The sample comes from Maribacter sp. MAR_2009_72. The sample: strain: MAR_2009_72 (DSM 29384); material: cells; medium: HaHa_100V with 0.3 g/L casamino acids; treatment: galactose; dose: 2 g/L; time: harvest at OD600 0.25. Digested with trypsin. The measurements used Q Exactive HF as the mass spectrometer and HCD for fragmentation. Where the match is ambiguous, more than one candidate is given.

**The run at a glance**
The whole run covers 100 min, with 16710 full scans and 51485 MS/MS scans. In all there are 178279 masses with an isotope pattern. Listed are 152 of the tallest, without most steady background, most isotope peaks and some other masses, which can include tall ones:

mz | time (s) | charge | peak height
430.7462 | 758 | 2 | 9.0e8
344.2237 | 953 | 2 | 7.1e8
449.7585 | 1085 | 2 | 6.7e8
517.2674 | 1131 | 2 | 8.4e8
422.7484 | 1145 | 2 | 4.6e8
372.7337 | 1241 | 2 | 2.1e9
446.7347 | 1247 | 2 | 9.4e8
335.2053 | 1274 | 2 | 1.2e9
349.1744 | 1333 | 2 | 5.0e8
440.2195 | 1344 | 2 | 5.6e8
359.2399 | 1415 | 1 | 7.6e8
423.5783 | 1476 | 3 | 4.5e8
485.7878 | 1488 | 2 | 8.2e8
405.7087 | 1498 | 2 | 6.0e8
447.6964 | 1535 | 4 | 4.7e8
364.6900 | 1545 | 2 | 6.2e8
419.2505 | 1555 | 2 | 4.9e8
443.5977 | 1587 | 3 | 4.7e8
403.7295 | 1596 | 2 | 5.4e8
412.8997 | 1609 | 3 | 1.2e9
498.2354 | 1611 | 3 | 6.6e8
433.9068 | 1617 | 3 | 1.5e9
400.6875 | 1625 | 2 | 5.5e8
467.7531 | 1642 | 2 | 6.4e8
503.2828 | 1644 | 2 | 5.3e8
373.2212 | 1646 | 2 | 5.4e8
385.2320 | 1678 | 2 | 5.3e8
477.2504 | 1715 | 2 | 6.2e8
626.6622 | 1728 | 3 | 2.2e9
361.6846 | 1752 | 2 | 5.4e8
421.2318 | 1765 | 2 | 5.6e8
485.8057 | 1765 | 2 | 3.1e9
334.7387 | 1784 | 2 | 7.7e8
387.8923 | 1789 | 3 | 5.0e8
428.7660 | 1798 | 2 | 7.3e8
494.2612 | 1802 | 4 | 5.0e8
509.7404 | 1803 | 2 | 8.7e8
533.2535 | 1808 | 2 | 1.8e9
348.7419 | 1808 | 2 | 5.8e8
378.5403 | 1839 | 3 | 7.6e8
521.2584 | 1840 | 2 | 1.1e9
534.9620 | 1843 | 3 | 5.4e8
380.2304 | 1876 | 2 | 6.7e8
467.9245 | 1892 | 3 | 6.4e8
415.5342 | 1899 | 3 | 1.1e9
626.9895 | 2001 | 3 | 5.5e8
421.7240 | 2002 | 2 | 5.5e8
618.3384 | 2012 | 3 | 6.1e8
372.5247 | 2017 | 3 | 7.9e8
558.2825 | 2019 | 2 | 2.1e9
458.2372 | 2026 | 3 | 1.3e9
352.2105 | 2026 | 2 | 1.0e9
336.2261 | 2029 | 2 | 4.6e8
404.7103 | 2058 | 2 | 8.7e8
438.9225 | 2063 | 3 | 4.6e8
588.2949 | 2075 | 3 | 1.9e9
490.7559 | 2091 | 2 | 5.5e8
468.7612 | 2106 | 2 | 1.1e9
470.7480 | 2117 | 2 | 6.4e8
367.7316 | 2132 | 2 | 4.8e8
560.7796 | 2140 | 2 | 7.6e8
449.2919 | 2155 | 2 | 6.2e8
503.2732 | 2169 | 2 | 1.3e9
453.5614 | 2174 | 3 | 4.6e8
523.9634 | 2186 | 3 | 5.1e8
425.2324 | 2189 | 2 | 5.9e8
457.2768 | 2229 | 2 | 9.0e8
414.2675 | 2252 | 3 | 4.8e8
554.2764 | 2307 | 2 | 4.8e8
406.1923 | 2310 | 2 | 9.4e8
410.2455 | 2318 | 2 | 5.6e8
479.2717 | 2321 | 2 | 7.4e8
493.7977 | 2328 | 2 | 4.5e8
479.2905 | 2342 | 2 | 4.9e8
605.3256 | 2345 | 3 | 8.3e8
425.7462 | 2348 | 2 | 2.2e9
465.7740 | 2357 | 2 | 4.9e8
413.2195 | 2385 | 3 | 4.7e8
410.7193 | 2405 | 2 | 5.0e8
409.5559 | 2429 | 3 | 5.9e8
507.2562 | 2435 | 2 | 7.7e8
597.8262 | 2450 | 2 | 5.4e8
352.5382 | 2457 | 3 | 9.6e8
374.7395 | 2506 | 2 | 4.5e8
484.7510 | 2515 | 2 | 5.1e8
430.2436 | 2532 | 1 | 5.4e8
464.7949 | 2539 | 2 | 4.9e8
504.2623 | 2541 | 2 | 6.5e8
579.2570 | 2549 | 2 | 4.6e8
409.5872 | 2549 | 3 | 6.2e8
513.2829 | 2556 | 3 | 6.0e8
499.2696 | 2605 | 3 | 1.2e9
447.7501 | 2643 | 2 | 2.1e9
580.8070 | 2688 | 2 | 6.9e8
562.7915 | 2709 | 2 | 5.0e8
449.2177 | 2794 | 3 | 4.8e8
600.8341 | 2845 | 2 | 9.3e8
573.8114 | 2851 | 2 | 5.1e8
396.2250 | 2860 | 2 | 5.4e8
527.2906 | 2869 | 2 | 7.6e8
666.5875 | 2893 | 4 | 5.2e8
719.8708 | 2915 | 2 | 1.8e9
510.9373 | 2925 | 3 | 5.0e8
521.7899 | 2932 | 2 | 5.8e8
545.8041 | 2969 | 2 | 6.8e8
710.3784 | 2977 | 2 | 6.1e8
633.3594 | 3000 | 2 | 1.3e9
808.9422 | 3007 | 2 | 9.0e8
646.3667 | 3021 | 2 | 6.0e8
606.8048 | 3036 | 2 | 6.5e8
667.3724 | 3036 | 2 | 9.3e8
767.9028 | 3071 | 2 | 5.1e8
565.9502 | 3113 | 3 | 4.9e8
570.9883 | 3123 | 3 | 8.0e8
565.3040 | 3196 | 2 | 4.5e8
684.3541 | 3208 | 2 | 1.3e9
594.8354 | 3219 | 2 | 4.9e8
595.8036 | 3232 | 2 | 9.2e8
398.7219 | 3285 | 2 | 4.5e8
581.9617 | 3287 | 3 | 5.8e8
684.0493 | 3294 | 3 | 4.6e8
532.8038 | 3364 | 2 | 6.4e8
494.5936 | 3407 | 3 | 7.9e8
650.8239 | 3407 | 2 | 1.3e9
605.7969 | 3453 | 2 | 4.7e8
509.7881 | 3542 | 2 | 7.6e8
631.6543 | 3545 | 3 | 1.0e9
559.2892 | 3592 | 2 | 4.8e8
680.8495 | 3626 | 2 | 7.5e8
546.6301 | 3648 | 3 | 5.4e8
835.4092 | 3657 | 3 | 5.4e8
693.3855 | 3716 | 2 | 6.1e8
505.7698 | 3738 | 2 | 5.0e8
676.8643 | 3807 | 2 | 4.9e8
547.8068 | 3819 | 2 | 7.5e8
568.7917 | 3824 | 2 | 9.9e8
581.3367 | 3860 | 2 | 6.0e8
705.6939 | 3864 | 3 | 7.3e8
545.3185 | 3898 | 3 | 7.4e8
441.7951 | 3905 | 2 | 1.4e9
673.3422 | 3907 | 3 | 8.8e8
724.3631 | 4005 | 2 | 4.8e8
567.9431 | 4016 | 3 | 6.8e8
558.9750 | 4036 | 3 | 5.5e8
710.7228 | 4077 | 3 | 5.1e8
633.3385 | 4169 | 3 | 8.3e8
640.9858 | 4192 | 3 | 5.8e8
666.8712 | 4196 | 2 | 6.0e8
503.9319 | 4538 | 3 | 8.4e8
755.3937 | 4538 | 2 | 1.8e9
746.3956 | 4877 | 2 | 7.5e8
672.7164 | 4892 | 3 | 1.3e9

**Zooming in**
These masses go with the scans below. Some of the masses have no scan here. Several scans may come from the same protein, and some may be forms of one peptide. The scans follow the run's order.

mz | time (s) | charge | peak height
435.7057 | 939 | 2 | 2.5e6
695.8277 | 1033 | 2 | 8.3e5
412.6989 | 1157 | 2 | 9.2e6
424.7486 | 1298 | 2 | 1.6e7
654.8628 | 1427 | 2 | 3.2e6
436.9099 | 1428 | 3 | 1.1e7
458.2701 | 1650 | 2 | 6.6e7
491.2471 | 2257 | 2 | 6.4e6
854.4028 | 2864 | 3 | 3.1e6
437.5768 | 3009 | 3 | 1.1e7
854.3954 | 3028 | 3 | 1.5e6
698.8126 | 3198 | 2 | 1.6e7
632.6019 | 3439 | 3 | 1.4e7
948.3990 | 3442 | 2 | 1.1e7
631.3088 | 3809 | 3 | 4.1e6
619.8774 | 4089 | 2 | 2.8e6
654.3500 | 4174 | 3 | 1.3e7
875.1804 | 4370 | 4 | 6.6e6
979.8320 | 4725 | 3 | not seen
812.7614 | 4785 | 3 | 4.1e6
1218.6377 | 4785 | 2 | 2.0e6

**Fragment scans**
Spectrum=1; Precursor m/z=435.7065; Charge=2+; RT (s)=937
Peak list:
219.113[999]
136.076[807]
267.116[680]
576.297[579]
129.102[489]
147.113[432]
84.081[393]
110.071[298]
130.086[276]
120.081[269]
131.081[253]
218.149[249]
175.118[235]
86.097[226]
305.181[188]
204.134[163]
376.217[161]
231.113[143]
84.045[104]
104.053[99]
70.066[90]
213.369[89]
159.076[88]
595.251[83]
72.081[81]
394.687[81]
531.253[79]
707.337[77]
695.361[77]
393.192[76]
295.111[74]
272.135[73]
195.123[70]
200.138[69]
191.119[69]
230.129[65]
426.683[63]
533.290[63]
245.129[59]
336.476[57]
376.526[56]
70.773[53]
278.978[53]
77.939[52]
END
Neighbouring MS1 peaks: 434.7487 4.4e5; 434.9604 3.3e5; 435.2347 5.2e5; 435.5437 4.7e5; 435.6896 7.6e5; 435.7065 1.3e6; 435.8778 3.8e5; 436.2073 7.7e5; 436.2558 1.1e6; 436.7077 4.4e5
Matched peaks:
ion	m/z
y1	147.113
y2	204.134
y3	305.181
y4	376.217
y6	576.297
y7	707.337
b2	295.111
y1-H2O	129.102
y1-NH3	130.086
a2	267.116
TG-CO internal	131.081
TG internal	159.076
Imm-E-H2O	84.045
Imm-K-NH3	84.081
Imm-M	104.053
Imm-Y	136.076
Proposed sequence: YMAEATGK 99%

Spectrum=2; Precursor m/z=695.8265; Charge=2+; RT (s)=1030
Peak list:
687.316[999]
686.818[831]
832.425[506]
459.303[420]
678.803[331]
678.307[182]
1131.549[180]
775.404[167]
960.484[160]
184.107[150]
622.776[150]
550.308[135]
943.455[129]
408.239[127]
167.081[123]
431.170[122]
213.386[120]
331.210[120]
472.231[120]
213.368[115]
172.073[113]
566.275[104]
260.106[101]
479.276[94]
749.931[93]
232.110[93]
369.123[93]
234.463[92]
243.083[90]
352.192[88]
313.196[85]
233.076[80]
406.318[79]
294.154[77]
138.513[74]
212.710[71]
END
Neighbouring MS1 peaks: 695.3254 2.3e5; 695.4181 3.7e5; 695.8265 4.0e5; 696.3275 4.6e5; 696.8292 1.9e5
Matched peaks:
ion	m/z
y4	459.303
y8	775.404
y9	832.425
y10	960.484
y12	1131.549
y12(2+)	566.275
b2	260.106
b4	431.170
b13(2+)	622.776
y10-NH3	943.455
y10-NH3(2+)	472.231
a2	232.110
parent-H2O(2+)	686.818
parent-NH3(2+)	687.316
GN internal	172.073
GVR internal	313.196
Proposed sequence: QMGNQGGSGDGVRK 90%

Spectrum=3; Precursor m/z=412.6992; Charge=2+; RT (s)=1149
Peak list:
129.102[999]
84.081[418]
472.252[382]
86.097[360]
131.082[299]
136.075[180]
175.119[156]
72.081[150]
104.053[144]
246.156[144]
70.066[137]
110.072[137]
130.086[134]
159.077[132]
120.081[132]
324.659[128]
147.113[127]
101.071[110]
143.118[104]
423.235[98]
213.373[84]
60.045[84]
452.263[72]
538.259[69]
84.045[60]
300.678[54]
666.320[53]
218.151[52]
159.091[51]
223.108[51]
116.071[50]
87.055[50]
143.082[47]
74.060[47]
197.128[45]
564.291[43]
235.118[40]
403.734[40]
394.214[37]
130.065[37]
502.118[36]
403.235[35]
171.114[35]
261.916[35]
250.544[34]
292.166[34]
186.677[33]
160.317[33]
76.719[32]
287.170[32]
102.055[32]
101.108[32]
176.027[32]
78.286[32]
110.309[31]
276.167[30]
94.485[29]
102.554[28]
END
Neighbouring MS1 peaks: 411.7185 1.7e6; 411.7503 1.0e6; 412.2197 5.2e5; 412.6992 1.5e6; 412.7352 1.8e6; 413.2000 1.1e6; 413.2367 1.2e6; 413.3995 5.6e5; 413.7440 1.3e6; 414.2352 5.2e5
Matched peaks: nothing assigned
Proposed sequence: no reliable match

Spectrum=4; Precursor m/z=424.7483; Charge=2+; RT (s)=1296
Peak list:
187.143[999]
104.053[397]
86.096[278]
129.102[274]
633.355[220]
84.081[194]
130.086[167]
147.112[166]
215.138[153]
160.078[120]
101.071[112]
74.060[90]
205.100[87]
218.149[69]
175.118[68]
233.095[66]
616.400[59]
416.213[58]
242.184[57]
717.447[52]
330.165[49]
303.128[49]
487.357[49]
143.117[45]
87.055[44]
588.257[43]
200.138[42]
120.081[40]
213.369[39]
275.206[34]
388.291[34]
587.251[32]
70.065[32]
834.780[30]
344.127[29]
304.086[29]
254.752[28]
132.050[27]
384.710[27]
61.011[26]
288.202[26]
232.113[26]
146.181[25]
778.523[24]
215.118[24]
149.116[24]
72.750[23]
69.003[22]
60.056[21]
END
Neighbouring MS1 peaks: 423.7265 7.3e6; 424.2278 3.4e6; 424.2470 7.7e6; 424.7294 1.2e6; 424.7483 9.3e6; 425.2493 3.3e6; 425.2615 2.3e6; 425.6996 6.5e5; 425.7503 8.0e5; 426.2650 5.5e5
Matched peaks:
ion	m/z
y1	147.112
y2	275.206
y3	388.291
y5	616.400
y6	717.447
b2	233.095
y1-H2O	129.102
y1-NH3	130.086
a2	205.100
TDL internal	330.165
Imm-T	74.060
Imm-K-NH3	84.081
Imm-L/I	86.096
Imm-M	104.053
Proposed sequence: MTDLLKK 85%

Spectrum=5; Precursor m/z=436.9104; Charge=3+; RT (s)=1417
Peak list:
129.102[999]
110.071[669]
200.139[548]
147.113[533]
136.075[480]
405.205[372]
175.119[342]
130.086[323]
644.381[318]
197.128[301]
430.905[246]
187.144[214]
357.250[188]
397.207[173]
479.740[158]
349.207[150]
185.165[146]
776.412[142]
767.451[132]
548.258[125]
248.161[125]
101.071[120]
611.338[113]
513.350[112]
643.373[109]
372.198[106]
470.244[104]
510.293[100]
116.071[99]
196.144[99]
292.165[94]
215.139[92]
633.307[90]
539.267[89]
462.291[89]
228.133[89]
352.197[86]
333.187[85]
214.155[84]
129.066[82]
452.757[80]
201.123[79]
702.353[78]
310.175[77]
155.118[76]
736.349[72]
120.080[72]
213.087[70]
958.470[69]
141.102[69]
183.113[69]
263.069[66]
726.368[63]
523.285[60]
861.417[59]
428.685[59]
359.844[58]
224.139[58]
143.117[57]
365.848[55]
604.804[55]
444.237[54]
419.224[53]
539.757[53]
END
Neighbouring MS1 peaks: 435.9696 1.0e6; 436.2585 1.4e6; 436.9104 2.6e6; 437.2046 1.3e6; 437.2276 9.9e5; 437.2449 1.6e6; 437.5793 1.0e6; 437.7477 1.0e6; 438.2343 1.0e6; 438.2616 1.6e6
Matched peaks:
ion	m/z
y1	147.113
y2	248.161
y3	349.207
y4	462.291
y7	776.412
y8(2+)	452.757
y1-H2O	129.102
y1-NH3	130.086
y2-NH3(2+)	116.071
b2-H2O	224.139
a1	101.071
a2	214.155
parent-H2O(3+)	430.905
Imm-Y	136.075
Proposed sequence: QIYKADQITTK 99%

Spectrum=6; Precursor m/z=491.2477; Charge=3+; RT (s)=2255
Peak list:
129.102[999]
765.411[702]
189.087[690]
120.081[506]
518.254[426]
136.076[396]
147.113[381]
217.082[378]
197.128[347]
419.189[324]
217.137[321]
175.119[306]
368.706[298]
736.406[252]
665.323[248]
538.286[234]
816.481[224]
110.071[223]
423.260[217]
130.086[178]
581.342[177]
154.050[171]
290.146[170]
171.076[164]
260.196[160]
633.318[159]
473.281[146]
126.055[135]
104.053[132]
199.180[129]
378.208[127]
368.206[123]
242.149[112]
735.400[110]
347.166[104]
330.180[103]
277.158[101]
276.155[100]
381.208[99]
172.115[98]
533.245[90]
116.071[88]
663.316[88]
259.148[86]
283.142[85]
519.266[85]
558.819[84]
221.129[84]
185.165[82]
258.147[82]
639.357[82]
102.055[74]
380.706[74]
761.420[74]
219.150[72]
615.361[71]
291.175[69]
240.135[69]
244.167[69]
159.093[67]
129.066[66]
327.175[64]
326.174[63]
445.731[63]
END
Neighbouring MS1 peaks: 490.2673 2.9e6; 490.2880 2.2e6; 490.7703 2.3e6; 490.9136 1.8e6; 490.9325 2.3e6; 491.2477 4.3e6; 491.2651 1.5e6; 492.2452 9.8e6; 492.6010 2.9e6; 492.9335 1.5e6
Matched peaks:
ion	m/z
y1	175.119
y2	290.146
y3	419.189
y4	518.254
y5	665.323
b2	242.149
y11-NH3(2+)	663.316
Imm-E	102.055
Imm-F	120.081
Imm-Y	136.076
Proposed sequence: QIKDGYTFVEDR picked at isotope +1 85%

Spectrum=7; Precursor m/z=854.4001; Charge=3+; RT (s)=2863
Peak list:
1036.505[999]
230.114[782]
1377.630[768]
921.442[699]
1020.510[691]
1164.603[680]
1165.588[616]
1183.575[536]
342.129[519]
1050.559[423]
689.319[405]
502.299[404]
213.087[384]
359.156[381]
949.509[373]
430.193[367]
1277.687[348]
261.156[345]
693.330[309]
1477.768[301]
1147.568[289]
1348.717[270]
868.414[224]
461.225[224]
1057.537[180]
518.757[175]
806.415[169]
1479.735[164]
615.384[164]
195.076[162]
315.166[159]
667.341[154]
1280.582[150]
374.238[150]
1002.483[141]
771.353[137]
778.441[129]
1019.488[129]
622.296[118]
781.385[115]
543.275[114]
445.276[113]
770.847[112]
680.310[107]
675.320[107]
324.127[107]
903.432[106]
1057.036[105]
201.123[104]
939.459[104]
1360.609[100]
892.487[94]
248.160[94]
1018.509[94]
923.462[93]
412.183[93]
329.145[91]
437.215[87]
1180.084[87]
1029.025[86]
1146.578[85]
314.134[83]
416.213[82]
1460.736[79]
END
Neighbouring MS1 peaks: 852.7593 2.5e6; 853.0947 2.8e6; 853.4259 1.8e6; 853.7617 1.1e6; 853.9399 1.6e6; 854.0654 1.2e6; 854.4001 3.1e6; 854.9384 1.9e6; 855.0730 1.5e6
Matched peaks:
ion	m/z
y2	248.160
y6	667.341
y7	781.385
y8	868.414
y9	939.459
y10	1036.505
y10(2+)	518.757
y12	1280.582
y13	1377.630
y13(2+)	689.319
y14(2+)	770.847
b3	324.127
b4	437.215
b7	622.296
b8	693.330
b9	806.415
b10	921.442
b10(2+)	461.225
b11	1020.510
b12	1183.575
y10-NH3	1019.488
y13-NH3	1360.609
y13-H2O(2+)	680.310
b8-H2O	675.320
b10-H2O	903.432
PD internal	213.087
QT internal	230.114
PDE internal	342.129
y14(2+) iso1	771.353
Proposed sequence: EGHIGGAAIDVYPDEPASNGSFQTK picked at isotope +1 99%

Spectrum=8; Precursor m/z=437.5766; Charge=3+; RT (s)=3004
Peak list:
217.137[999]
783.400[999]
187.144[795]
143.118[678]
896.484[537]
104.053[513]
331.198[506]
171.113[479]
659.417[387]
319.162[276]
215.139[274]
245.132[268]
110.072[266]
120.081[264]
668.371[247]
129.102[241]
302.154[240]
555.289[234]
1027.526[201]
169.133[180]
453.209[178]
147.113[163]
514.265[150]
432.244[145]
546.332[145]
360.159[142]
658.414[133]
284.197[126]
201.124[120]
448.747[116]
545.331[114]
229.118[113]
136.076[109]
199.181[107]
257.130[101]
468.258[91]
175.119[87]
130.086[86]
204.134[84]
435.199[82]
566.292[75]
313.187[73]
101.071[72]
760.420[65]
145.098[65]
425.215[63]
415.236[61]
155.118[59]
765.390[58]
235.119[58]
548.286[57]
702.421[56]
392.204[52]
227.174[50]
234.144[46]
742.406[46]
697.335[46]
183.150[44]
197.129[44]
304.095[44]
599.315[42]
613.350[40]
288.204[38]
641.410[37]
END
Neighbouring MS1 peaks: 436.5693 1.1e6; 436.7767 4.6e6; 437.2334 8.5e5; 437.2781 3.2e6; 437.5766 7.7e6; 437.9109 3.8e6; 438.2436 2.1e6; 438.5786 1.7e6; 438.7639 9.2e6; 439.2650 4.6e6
Matched peaks:
ion	m/z
y1	147.113
y2	234.144
y3	331.198
y4	468.258
y5	555.289
y6	668.371
y7	783.400
y7(2+)	392.204
y8	896.484
y8(2+)	448.747
y9	1027.526
y9(2+)	514.265
y11(2+)	599.315
b2	171.113
b3	284.197
b4	415.236
y1-H2O	129.102
y1-NH3	130.086
y3-H2O	313.187
y7-H2O	765.390
a2	143.118
IS internal	201.124
IM-CO internal	217.137
ID internal	229.118
HP internal	235.119
IM internal	245.132
GIM internal	302.154
MID internal	360.159
DISH internal	453.209
Imm-M	104.053
Imm-H	110.072
Proposed sequence: LGIMIDISHPSK 99%

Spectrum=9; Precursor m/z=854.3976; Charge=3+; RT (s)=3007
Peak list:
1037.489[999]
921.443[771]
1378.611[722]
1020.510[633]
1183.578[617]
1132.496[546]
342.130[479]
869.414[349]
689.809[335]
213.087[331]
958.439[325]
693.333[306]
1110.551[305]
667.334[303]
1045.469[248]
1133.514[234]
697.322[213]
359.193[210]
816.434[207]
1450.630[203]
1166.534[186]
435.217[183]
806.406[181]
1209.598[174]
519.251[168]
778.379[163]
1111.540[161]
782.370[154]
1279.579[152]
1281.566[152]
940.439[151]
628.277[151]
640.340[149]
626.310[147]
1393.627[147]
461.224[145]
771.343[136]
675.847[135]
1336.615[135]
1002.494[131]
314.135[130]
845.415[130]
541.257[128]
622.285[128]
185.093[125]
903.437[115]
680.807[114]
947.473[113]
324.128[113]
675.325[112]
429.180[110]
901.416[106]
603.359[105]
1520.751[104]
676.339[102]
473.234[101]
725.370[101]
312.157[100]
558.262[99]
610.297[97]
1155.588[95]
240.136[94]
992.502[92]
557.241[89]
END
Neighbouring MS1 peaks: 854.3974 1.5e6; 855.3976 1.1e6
Matched peaks:
ion	m/z
y6	667.334
y7	782.370
y9	940.439
y10	1037.489
y10(2+)	519.251
y11	1166.534
y12	1281.566
y13	1378.611
y13(2+)	689.809
y14(2+)	771.343
b3	324.128
b8	693.333
b9	806.406
b10	921.443
b10(2+)	461.224
b11	1020.510
b12	1183.578
y3-NH3	359.193
y13-H2O(2+)	680.807
b8-H2O	675.325
b10-H2O	903.437
b11-H2O	1002.494
PD-CO internal	185.093
PD internal	213.087
PDE internal	342.130
Proposed sequence: EGHIGGAAIDVYPDEPASN(deam)GSFQTK 98%

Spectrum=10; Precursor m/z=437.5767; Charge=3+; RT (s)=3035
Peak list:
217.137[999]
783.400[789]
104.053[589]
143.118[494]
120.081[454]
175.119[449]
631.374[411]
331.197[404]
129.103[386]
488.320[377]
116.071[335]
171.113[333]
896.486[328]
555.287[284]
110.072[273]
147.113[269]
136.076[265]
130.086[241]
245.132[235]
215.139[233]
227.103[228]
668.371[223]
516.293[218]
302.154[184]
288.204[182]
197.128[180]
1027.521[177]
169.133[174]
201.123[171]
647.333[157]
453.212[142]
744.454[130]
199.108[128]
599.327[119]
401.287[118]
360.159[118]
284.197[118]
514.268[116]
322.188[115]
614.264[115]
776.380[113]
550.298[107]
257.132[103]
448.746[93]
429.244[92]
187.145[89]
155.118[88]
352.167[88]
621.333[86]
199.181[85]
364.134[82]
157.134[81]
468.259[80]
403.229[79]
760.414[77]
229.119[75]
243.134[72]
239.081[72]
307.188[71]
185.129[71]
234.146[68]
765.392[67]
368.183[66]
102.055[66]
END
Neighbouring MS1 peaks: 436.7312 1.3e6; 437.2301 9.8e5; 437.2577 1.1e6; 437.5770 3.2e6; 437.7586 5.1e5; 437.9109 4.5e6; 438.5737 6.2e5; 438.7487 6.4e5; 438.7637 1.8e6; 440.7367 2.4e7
The same precursor as scan 8. Shared peaks include that scan's y5, y6, y7, y8, y8(2+), y9, y9(2+) and y11(2+).
Matched peaks:
ion	m/z
y1	147.113
y2	234.146
y3	331.197
y4	468.259
y5	555.287
y6	668.371
y7	783.400
y8	896.486
y8(2+)	448.746
y9	1027.521
y9(2+)	514.268
y11(2+)	599.327
b2	171.113
b3	284.197
y1-H2O	129.103
y1-NH3	130.086
y7-H2O	765.392
a2	143.118
GIM internal	302.154
MID internal	360.159
DISH internal	453.212
Imm-M	104.053
Imm-H	110.072
Proposed sequence: LGIMIDISHPSK 99%

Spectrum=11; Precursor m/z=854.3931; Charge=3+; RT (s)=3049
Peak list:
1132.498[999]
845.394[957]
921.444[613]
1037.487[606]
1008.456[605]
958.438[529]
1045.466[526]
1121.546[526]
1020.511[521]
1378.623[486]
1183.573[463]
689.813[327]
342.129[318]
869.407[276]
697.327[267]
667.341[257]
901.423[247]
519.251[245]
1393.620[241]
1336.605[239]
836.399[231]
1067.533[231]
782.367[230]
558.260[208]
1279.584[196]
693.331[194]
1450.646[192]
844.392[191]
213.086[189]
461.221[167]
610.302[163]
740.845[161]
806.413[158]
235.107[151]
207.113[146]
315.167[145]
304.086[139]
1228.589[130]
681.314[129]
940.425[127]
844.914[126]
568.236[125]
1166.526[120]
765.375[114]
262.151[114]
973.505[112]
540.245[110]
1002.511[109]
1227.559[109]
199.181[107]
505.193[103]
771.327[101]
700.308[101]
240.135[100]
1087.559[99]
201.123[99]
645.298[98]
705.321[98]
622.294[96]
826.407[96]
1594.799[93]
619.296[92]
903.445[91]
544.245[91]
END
The same precursor as scan 9. The peaks in common include that scan's y7, y9, y10, y10(2+), y11, y13, y13(2+) and y14(2+).
Matched peaks:
ion	m/z
y4(2+)	262.151
y6	667.341
y7	782.367
y8	869.407
y9	940.425
y10	1037.487
y10(2+)	519.251
y11	1166.526
y13	1378.623
y13(2+)	689.813
y14(2+)	771.327
b7	622.294
b8	693.331
b9	806.413
b10	921.444
b10(2+)	461.221
b11	1020.511
b12	1183.573
b10-H2O	903.445
b11-H2O	1002.511
PDE internal	342.129
YPDE internal	505.193
Proposed sequence: EGHIGGAAIDVYPDEPASN(deam)GSFQTK 98%

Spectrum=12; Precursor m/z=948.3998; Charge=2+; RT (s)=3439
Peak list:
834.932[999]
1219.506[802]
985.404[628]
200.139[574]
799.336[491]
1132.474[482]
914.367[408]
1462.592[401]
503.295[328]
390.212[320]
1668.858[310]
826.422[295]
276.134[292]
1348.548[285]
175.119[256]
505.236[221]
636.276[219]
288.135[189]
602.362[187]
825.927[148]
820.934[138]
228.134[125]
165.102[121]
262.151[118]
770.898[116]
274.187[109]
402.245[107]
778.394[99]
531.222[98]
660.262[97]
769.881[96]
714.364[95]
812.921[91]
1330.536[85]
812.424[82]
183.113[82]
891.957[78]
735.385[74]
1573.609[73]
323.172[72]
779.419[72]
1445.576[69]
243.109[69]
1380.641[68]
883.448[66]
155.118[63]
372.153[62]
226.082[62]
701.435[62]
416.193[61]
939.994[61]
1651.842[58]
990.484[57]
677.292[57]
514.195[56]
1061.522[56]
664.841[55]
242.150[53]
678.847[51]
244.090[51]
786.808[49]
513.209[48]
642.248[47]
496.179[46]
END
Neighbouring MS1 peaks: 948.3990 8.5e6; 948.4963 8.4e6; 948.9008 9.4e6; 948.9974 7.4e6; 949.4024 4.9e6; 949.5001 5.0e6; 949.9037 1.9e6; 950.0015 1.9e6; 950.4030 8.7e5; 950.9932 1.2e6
Matched peaks:
ion	m/z
y1	175.119
y2	262.151
y3	390.212
y4	505.236
y5	636.276
y6	799.336
y7	914.367
y8	985.404
y9	1132.474
y10	1219.506
y11	1348.548
y12	1462.592
b6	677.292
y11-H2O	1330.536
y12-NH3	1445.576
y13-NH3	1573.609
b3-H2O	288.135
b4-H2O	416.193
b5-NH3	531.222
b6-NH3	660.262
NE-H2O internal	226.082
QN internal	243.109
NE internal	244.090
FQ internal	276.134
QNE internal	372.153
Proposed sequence: GTFQNESFADYMDQSR 99%

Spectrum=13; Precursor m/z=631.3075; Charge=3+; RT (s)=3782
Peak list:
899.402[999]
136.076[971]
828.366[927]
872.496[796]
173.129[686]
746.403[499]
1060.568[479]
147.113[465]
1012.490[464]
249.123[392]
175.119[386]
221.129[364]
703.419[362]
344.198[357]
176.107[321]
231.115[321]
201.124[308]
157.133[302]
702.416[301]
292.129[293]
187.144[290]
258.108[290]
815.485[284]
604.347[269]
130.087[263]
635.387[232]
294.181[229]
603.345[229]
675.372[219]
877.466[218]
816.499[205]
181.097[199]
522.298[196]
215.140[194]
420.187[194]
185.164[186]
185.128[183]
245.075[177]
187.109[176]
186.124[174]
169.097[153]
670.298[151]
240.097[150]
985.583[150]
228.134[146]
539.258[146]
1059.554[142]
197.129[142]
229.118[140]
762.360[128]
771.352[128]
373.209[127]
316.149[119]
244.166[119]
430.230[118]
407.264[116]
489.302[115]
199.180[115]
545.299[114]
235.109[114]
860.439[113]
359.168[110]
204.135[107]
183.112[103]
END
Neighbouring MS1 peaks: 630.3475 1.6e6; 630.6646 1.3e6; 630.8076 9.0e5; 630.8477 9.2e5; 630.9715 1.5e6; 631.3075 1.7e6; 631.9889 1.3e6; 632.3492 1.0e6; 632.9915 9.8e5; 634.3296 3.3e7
Matched peaks:
ion	m/z
y1	147.113
y2	294.181
y3	407.264
y3(2+)	204.135
b2	292.129
b3	420.187
y1-NH3	130.087
y6-NH3	746.403
Imm-Y	136.076
Proposed sequence: YQQFTEDTNQLDLFK picked at isotope +2 99%

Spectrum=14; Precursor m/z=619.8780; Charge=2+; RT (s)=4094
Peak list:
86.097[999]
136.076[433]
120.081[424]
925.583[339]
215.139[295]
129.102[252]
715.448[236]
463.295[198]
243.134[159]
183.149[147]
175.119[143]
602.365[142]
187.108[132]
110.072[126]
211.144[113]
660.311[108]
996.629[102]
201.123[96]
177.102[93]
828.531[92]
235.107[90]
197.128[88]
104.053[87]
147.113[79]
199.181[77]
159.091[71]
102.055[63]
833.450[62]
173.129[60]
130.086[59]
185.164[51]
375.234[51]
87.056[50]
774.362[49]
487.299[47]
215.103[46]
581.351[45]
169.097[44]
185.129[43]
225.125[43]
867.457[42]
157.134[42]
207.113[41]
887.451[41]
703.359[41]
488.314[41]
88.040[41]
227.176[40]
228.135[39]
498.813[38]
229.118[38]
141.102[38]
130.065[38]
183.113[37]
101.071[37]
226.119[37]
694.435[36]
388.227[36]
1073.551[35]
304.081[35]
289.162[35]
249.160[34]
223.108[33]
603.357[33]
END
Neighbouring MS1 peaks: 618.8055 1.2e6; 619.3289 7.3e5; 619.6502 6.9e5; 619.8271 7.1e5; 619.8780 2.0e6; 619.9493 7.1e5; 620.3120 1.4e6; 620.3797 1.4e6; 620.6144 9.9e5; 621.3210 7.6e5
Matched peaks:
ion	m/z
y1	175.119
y3	375.234
y4	488.314
y5	602.365
y6	715.448
y7	828.531
y8	925.583
y8(2+)	463.295
y9	996.629
y9(2+)	498.813
b2	243.134
b2-H2O	225.125
a1	102.055
a2	215.139
AP-CO internal	141.102
IA-CO internal	157.134
AP internal	169.097
IS-CO internal	173.129
IS-H2O internal	183.113
PL-CO internal	183.149
IA internal	185.129
LL-CO internal	199.181
IS internal	201.123
PL internal	211.144
LL internal	227.176
LN internal	228.135
Imm-L/I	86.097
Imm-N	87.056
Proposed sequence: EIAPLLNISLR 99%

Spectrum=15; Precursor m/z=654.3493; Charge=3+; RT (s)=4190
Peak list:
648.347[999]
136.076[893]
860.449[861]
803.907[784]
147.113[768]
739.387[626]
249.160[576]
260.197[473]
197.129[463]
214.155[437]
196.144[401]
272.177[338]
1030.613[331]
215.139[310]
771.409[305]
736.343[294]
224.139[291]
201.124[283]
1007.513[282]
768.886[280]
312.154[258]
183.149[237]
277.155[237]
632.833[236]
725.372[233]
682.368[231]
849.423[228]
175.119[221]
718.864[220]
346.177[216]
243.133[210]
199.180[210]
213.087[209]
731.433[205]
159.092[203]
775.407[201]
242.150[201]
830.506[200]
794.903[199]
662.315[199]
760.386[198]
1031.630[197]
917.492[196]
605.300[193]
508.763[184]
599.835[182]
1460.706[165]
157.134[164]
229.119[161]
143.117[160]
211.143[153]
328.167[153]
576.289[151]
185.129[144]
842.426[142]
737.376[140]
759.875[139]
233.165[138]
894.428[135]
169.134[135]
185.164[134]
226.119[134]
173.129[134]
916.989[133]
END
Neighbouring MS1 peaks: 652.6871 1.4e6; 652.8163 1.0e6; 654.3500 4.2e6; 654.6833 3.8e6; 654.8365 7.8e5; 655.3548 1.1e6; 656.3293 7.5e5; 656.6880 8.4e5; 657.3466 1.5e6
Matched peaks:
ion	m/z
y1	147.113
y2	260.197
y6	737.376
y9(2+)	576.289
y10(2+)	632.833
y11(2+)	682.368
y12(2+)	739.387
y13(2+)	803.907
y14(2+)	860.449
y15(2+)	916.989
b2	242.150
y13-H2O(2+)	794.903
b2-H2O	224.139
b12-H2O(2+)	725.372
b13-H2O(2+)	768.886
b14-H2O(2+)	842.426
a2	214.155
parent-H2O(3+)	648.347
y15(2+) iso1	917.492
Proposed sequence: QLIENVIREEENSFLK 99%

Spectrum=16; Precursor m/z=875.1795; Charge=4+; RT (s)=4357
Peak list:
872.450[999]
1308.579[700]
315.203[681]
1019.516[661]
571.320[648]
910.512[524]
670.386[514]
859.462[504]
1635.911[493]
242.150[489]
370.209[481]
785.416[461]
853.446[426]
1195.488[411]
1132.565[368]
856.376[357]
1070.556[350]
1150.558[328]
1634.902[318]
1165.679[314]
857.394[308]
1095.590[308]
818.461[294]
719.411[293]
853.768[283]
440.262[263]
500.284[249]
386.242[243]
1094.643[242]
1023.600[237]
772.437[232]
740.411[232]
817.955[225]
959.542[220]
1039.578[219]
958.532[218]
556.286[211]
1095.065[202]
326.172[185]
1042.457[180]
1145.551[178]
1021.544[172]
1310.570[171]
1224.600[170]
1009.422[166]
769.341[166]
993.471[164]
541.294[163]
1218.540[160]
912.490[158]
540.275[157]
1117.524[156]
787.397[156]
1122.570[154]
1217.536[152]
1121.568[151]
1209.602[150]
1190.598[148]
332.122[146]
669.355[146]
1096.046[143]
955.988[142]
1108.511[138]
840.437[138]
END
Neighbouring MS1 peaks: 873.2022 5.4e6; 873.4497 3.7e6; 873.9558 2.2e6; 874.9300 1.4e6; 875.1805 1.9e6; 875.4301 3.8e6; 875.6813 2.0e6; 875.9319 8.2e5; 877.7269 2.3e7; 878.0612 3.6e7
Matched peaks:
ion	m/z
y3	315.203
y4	386.242
y5	500.284
y6	571.320
y7	670.386
y8	785.416
y9	872.450
y10	1019.516
y11	1150.558
y21(2+)	1095.065
b3	332.122
b9	1009.422
b11	1195.488
b12	1308.579
b21(2+)	1117.524
PEV internal	326.172
Proposed sequence: AMEASDKEFGELPEVLKGNTSLMFSDVANAPAK picked at isotope +1 90%

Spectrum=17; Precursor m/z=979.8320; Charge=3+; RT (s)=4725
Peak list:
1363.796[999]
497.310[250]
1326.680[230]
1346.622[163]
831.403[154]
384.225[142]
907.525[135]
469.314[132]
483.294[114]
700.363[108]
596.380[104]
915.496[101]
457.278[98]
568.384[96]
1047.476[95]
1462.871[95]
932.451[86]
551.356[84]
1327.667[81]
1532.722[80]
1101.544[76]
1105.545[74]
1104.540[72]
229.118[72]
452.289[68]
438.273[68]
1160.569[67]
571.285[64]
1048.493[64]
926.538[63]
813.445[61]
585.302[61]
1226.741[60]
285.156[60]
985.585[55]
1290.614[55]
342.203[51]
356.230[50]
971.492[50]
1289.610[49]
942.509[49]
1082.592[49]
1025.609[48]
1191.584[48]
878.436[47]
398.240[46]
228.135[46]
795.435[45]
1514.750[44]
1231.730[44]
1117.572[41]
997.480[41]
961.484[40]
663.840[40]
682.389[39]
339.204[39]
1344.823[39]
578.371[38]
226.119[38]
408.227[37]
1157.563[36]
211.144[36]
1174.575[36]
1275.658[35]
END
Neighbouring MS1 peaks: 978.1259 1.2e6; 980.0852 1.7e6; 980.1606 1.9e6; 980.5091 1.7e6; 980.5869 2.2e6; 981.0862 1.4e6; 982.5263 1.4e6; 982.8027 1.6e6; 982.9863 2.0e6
Matched peaks:
ion	m/z
y3	408.227
y4	571.285
y6	831.403
y7	932.451
y8	1047.476
y9	1160.569
y10	1289.610
y11	1346.622
y13	1532.722
y17(2+)	997.480
b2	229.118
b5	585.302
b7	795.435
b8	942.509
b20(2+)	1101.544
b21-NH3(2+)	1174.575
y10 iso1	1290.614
Proposed sequence: IDNKNPLFNTFVSVGELDTPYYNFK picked at isotope +2 90%

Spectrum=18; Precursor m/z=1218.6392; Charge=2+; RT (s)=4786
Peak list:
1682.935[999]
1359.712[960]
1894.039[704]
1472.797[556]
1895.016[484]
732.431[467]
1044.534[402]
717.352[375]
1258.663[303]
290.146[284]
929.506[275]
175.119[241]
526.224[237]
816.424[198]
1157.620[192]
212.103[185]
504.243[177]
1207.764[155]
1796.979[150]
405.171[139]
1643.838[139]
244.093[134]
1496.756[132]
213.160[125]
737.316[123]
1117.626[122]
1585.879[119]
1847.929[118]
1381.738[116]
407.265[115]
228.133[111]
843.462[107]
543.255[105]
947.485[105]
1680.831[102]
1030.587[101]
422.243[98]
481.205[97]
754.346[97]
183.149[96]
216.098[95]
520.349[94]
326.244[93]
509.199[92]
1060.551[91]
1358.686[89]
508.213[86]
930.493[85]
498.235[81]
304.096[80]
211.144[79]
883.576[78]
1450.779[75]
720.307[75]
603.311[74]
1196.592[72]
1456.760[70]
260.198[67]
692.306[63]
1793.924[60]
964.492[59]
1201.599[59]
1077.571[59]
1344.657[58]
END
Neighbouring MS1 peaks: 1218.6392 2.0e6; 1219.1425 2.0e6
Matched peaks:
ion	m/z
y1	175.119
y2	290.146
y3	405.171
y4	504.243
y5	603.311
y6	717.352
y7	816.424
y8	929.506
y9	1044.534
y10	1157.620
y11	1258.663
y12	1359.712
y13	1472.797
y14	1585.879
y15	1682.935
y16	1796.979
y17	1894.039
b3	228.133
b6	543.255
b8	754.346
b10	964.492
b11	1077.571
b6-NH3	526.224
b8-NH3	737.316
b11-NH3	1060.551
PI-CO internal	183.149
PI internal	211.144
NP internal	212.103
LV internal	213.160
PNPI internal	422.243
Proposed sequence: GAVSNNPNPIITTIDLVNVVDDR 99%

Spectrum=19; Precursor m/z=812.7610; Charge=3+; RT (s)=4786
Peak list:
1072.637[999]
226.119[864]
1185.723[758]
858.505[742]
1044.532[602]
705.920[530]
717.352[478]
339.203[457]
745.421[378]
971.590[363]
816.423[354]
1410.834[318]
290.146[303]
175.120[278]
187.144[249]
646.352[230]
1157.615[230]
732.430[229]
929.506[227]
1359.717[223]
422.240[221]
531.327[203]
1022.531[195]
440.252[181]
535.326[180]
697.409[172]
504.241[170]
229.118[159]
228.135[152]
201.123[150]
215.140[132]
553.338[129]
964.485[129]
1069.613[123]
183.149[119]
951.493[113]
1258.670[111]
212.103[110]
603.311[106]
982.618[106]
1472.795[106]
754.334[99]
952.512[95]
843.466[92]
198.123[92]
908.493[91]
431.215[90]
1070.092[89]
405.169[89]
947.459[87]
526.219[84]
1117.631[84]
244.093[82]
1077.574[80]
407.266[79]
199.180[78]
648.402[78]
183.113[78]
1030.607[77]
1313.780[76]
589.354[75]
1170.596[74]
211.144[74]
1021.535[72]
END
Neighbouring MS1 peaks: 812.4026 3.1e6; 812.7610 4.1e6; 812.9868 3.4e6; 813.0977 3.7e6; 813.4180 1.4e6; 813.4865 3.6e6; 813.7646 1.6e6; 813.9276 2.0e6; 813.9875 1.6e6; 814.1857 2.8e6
Same neutral mass as scan 18, in a different charge state and at about the same time. Shared peaks include scan 18's y6, y7, y8, y9, y10, y11, y12 and y13.
Matched peaks:
ion	m/z
y1	175.120
y2	290.146
y3	405.169
y4	504.241
y5	603.311
y6	717.352
y7	816.423
y8	929.506
y9	1044.532
y10	1157.615
y11	1258.670
y12	1359.717
y13	1472.795
b3	228.135
b10	964.485
b11	1077.574
b10-NH3	947.459
PNPI internal	422.240
TTID internal	431.215
PNPII internal	535.326
Proposed sequence: GAVSNNPNPIITTIDLVNVVDDR 99%

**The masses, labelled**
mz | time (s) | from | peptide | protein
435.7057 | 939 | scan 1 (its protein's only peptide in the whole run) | YMAEATGK | Peptidase E (A0A223VA12) (rests on one peptide)
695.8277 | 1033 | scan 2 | QMGNQGGSGDGVRK | -
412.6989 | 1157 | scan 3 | not assigned | -
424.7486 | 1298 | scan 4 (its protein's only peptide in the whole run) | MTDLLKK | Cytochrome C biogenesis protein (A0A223VBS1) (rests on one peptide)
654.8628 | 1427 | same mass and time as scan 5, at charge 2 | QIYKADQITTK | -
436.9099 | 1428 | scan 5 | QIYKADQITTK | -
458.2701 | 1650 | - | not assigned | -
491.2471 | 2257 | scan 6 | QIKDGYTFVEDR picked at isotope +1 | -
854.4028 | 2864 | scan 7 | EGHIGGAAIDVYPDEPASNGSFQTK picked at isotope +1 | -
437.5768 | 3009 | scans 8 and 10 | LGIMIDISHPSK | -
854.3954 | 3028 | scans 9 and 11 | EGHIGGAAIDVYPDEPASN(deam)GSFQTK | -
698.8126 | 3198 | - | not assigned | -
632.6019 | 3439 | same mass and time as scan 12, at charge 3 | GTFQNESFADYMDQSR | -
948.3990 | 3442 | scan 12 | GTFQNESFADYMDQSR | -
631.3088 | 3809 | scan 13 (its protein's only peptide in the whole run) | YQQFTEDTNQLDLFK picked at isotope +2 | 2-amino-4-hydroxy-6-hydroxymethyldihydropteridine pyrophosphokinase (A0ABY0URW3) (rests on one peptide)
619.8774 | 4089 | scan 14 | EIAPLLNISLR | -
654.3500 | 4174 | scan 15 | QLIENVIREEENSFLK | -
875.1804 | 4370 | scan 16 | AMEASDKEFGELPEVLKGNTSLMFSDVANAPAK picked at isotope +1 | -
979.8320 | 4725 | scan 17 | IDNKNPLFNTFVSVGELDTPYYNFK picked at isotope +2 | -
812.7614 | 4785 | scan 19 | GAVSNNPNPIITTIDLVNVVDDR | -
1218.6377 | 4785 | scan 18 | GAVSNNPNPIITTIDLVNVVDDR | -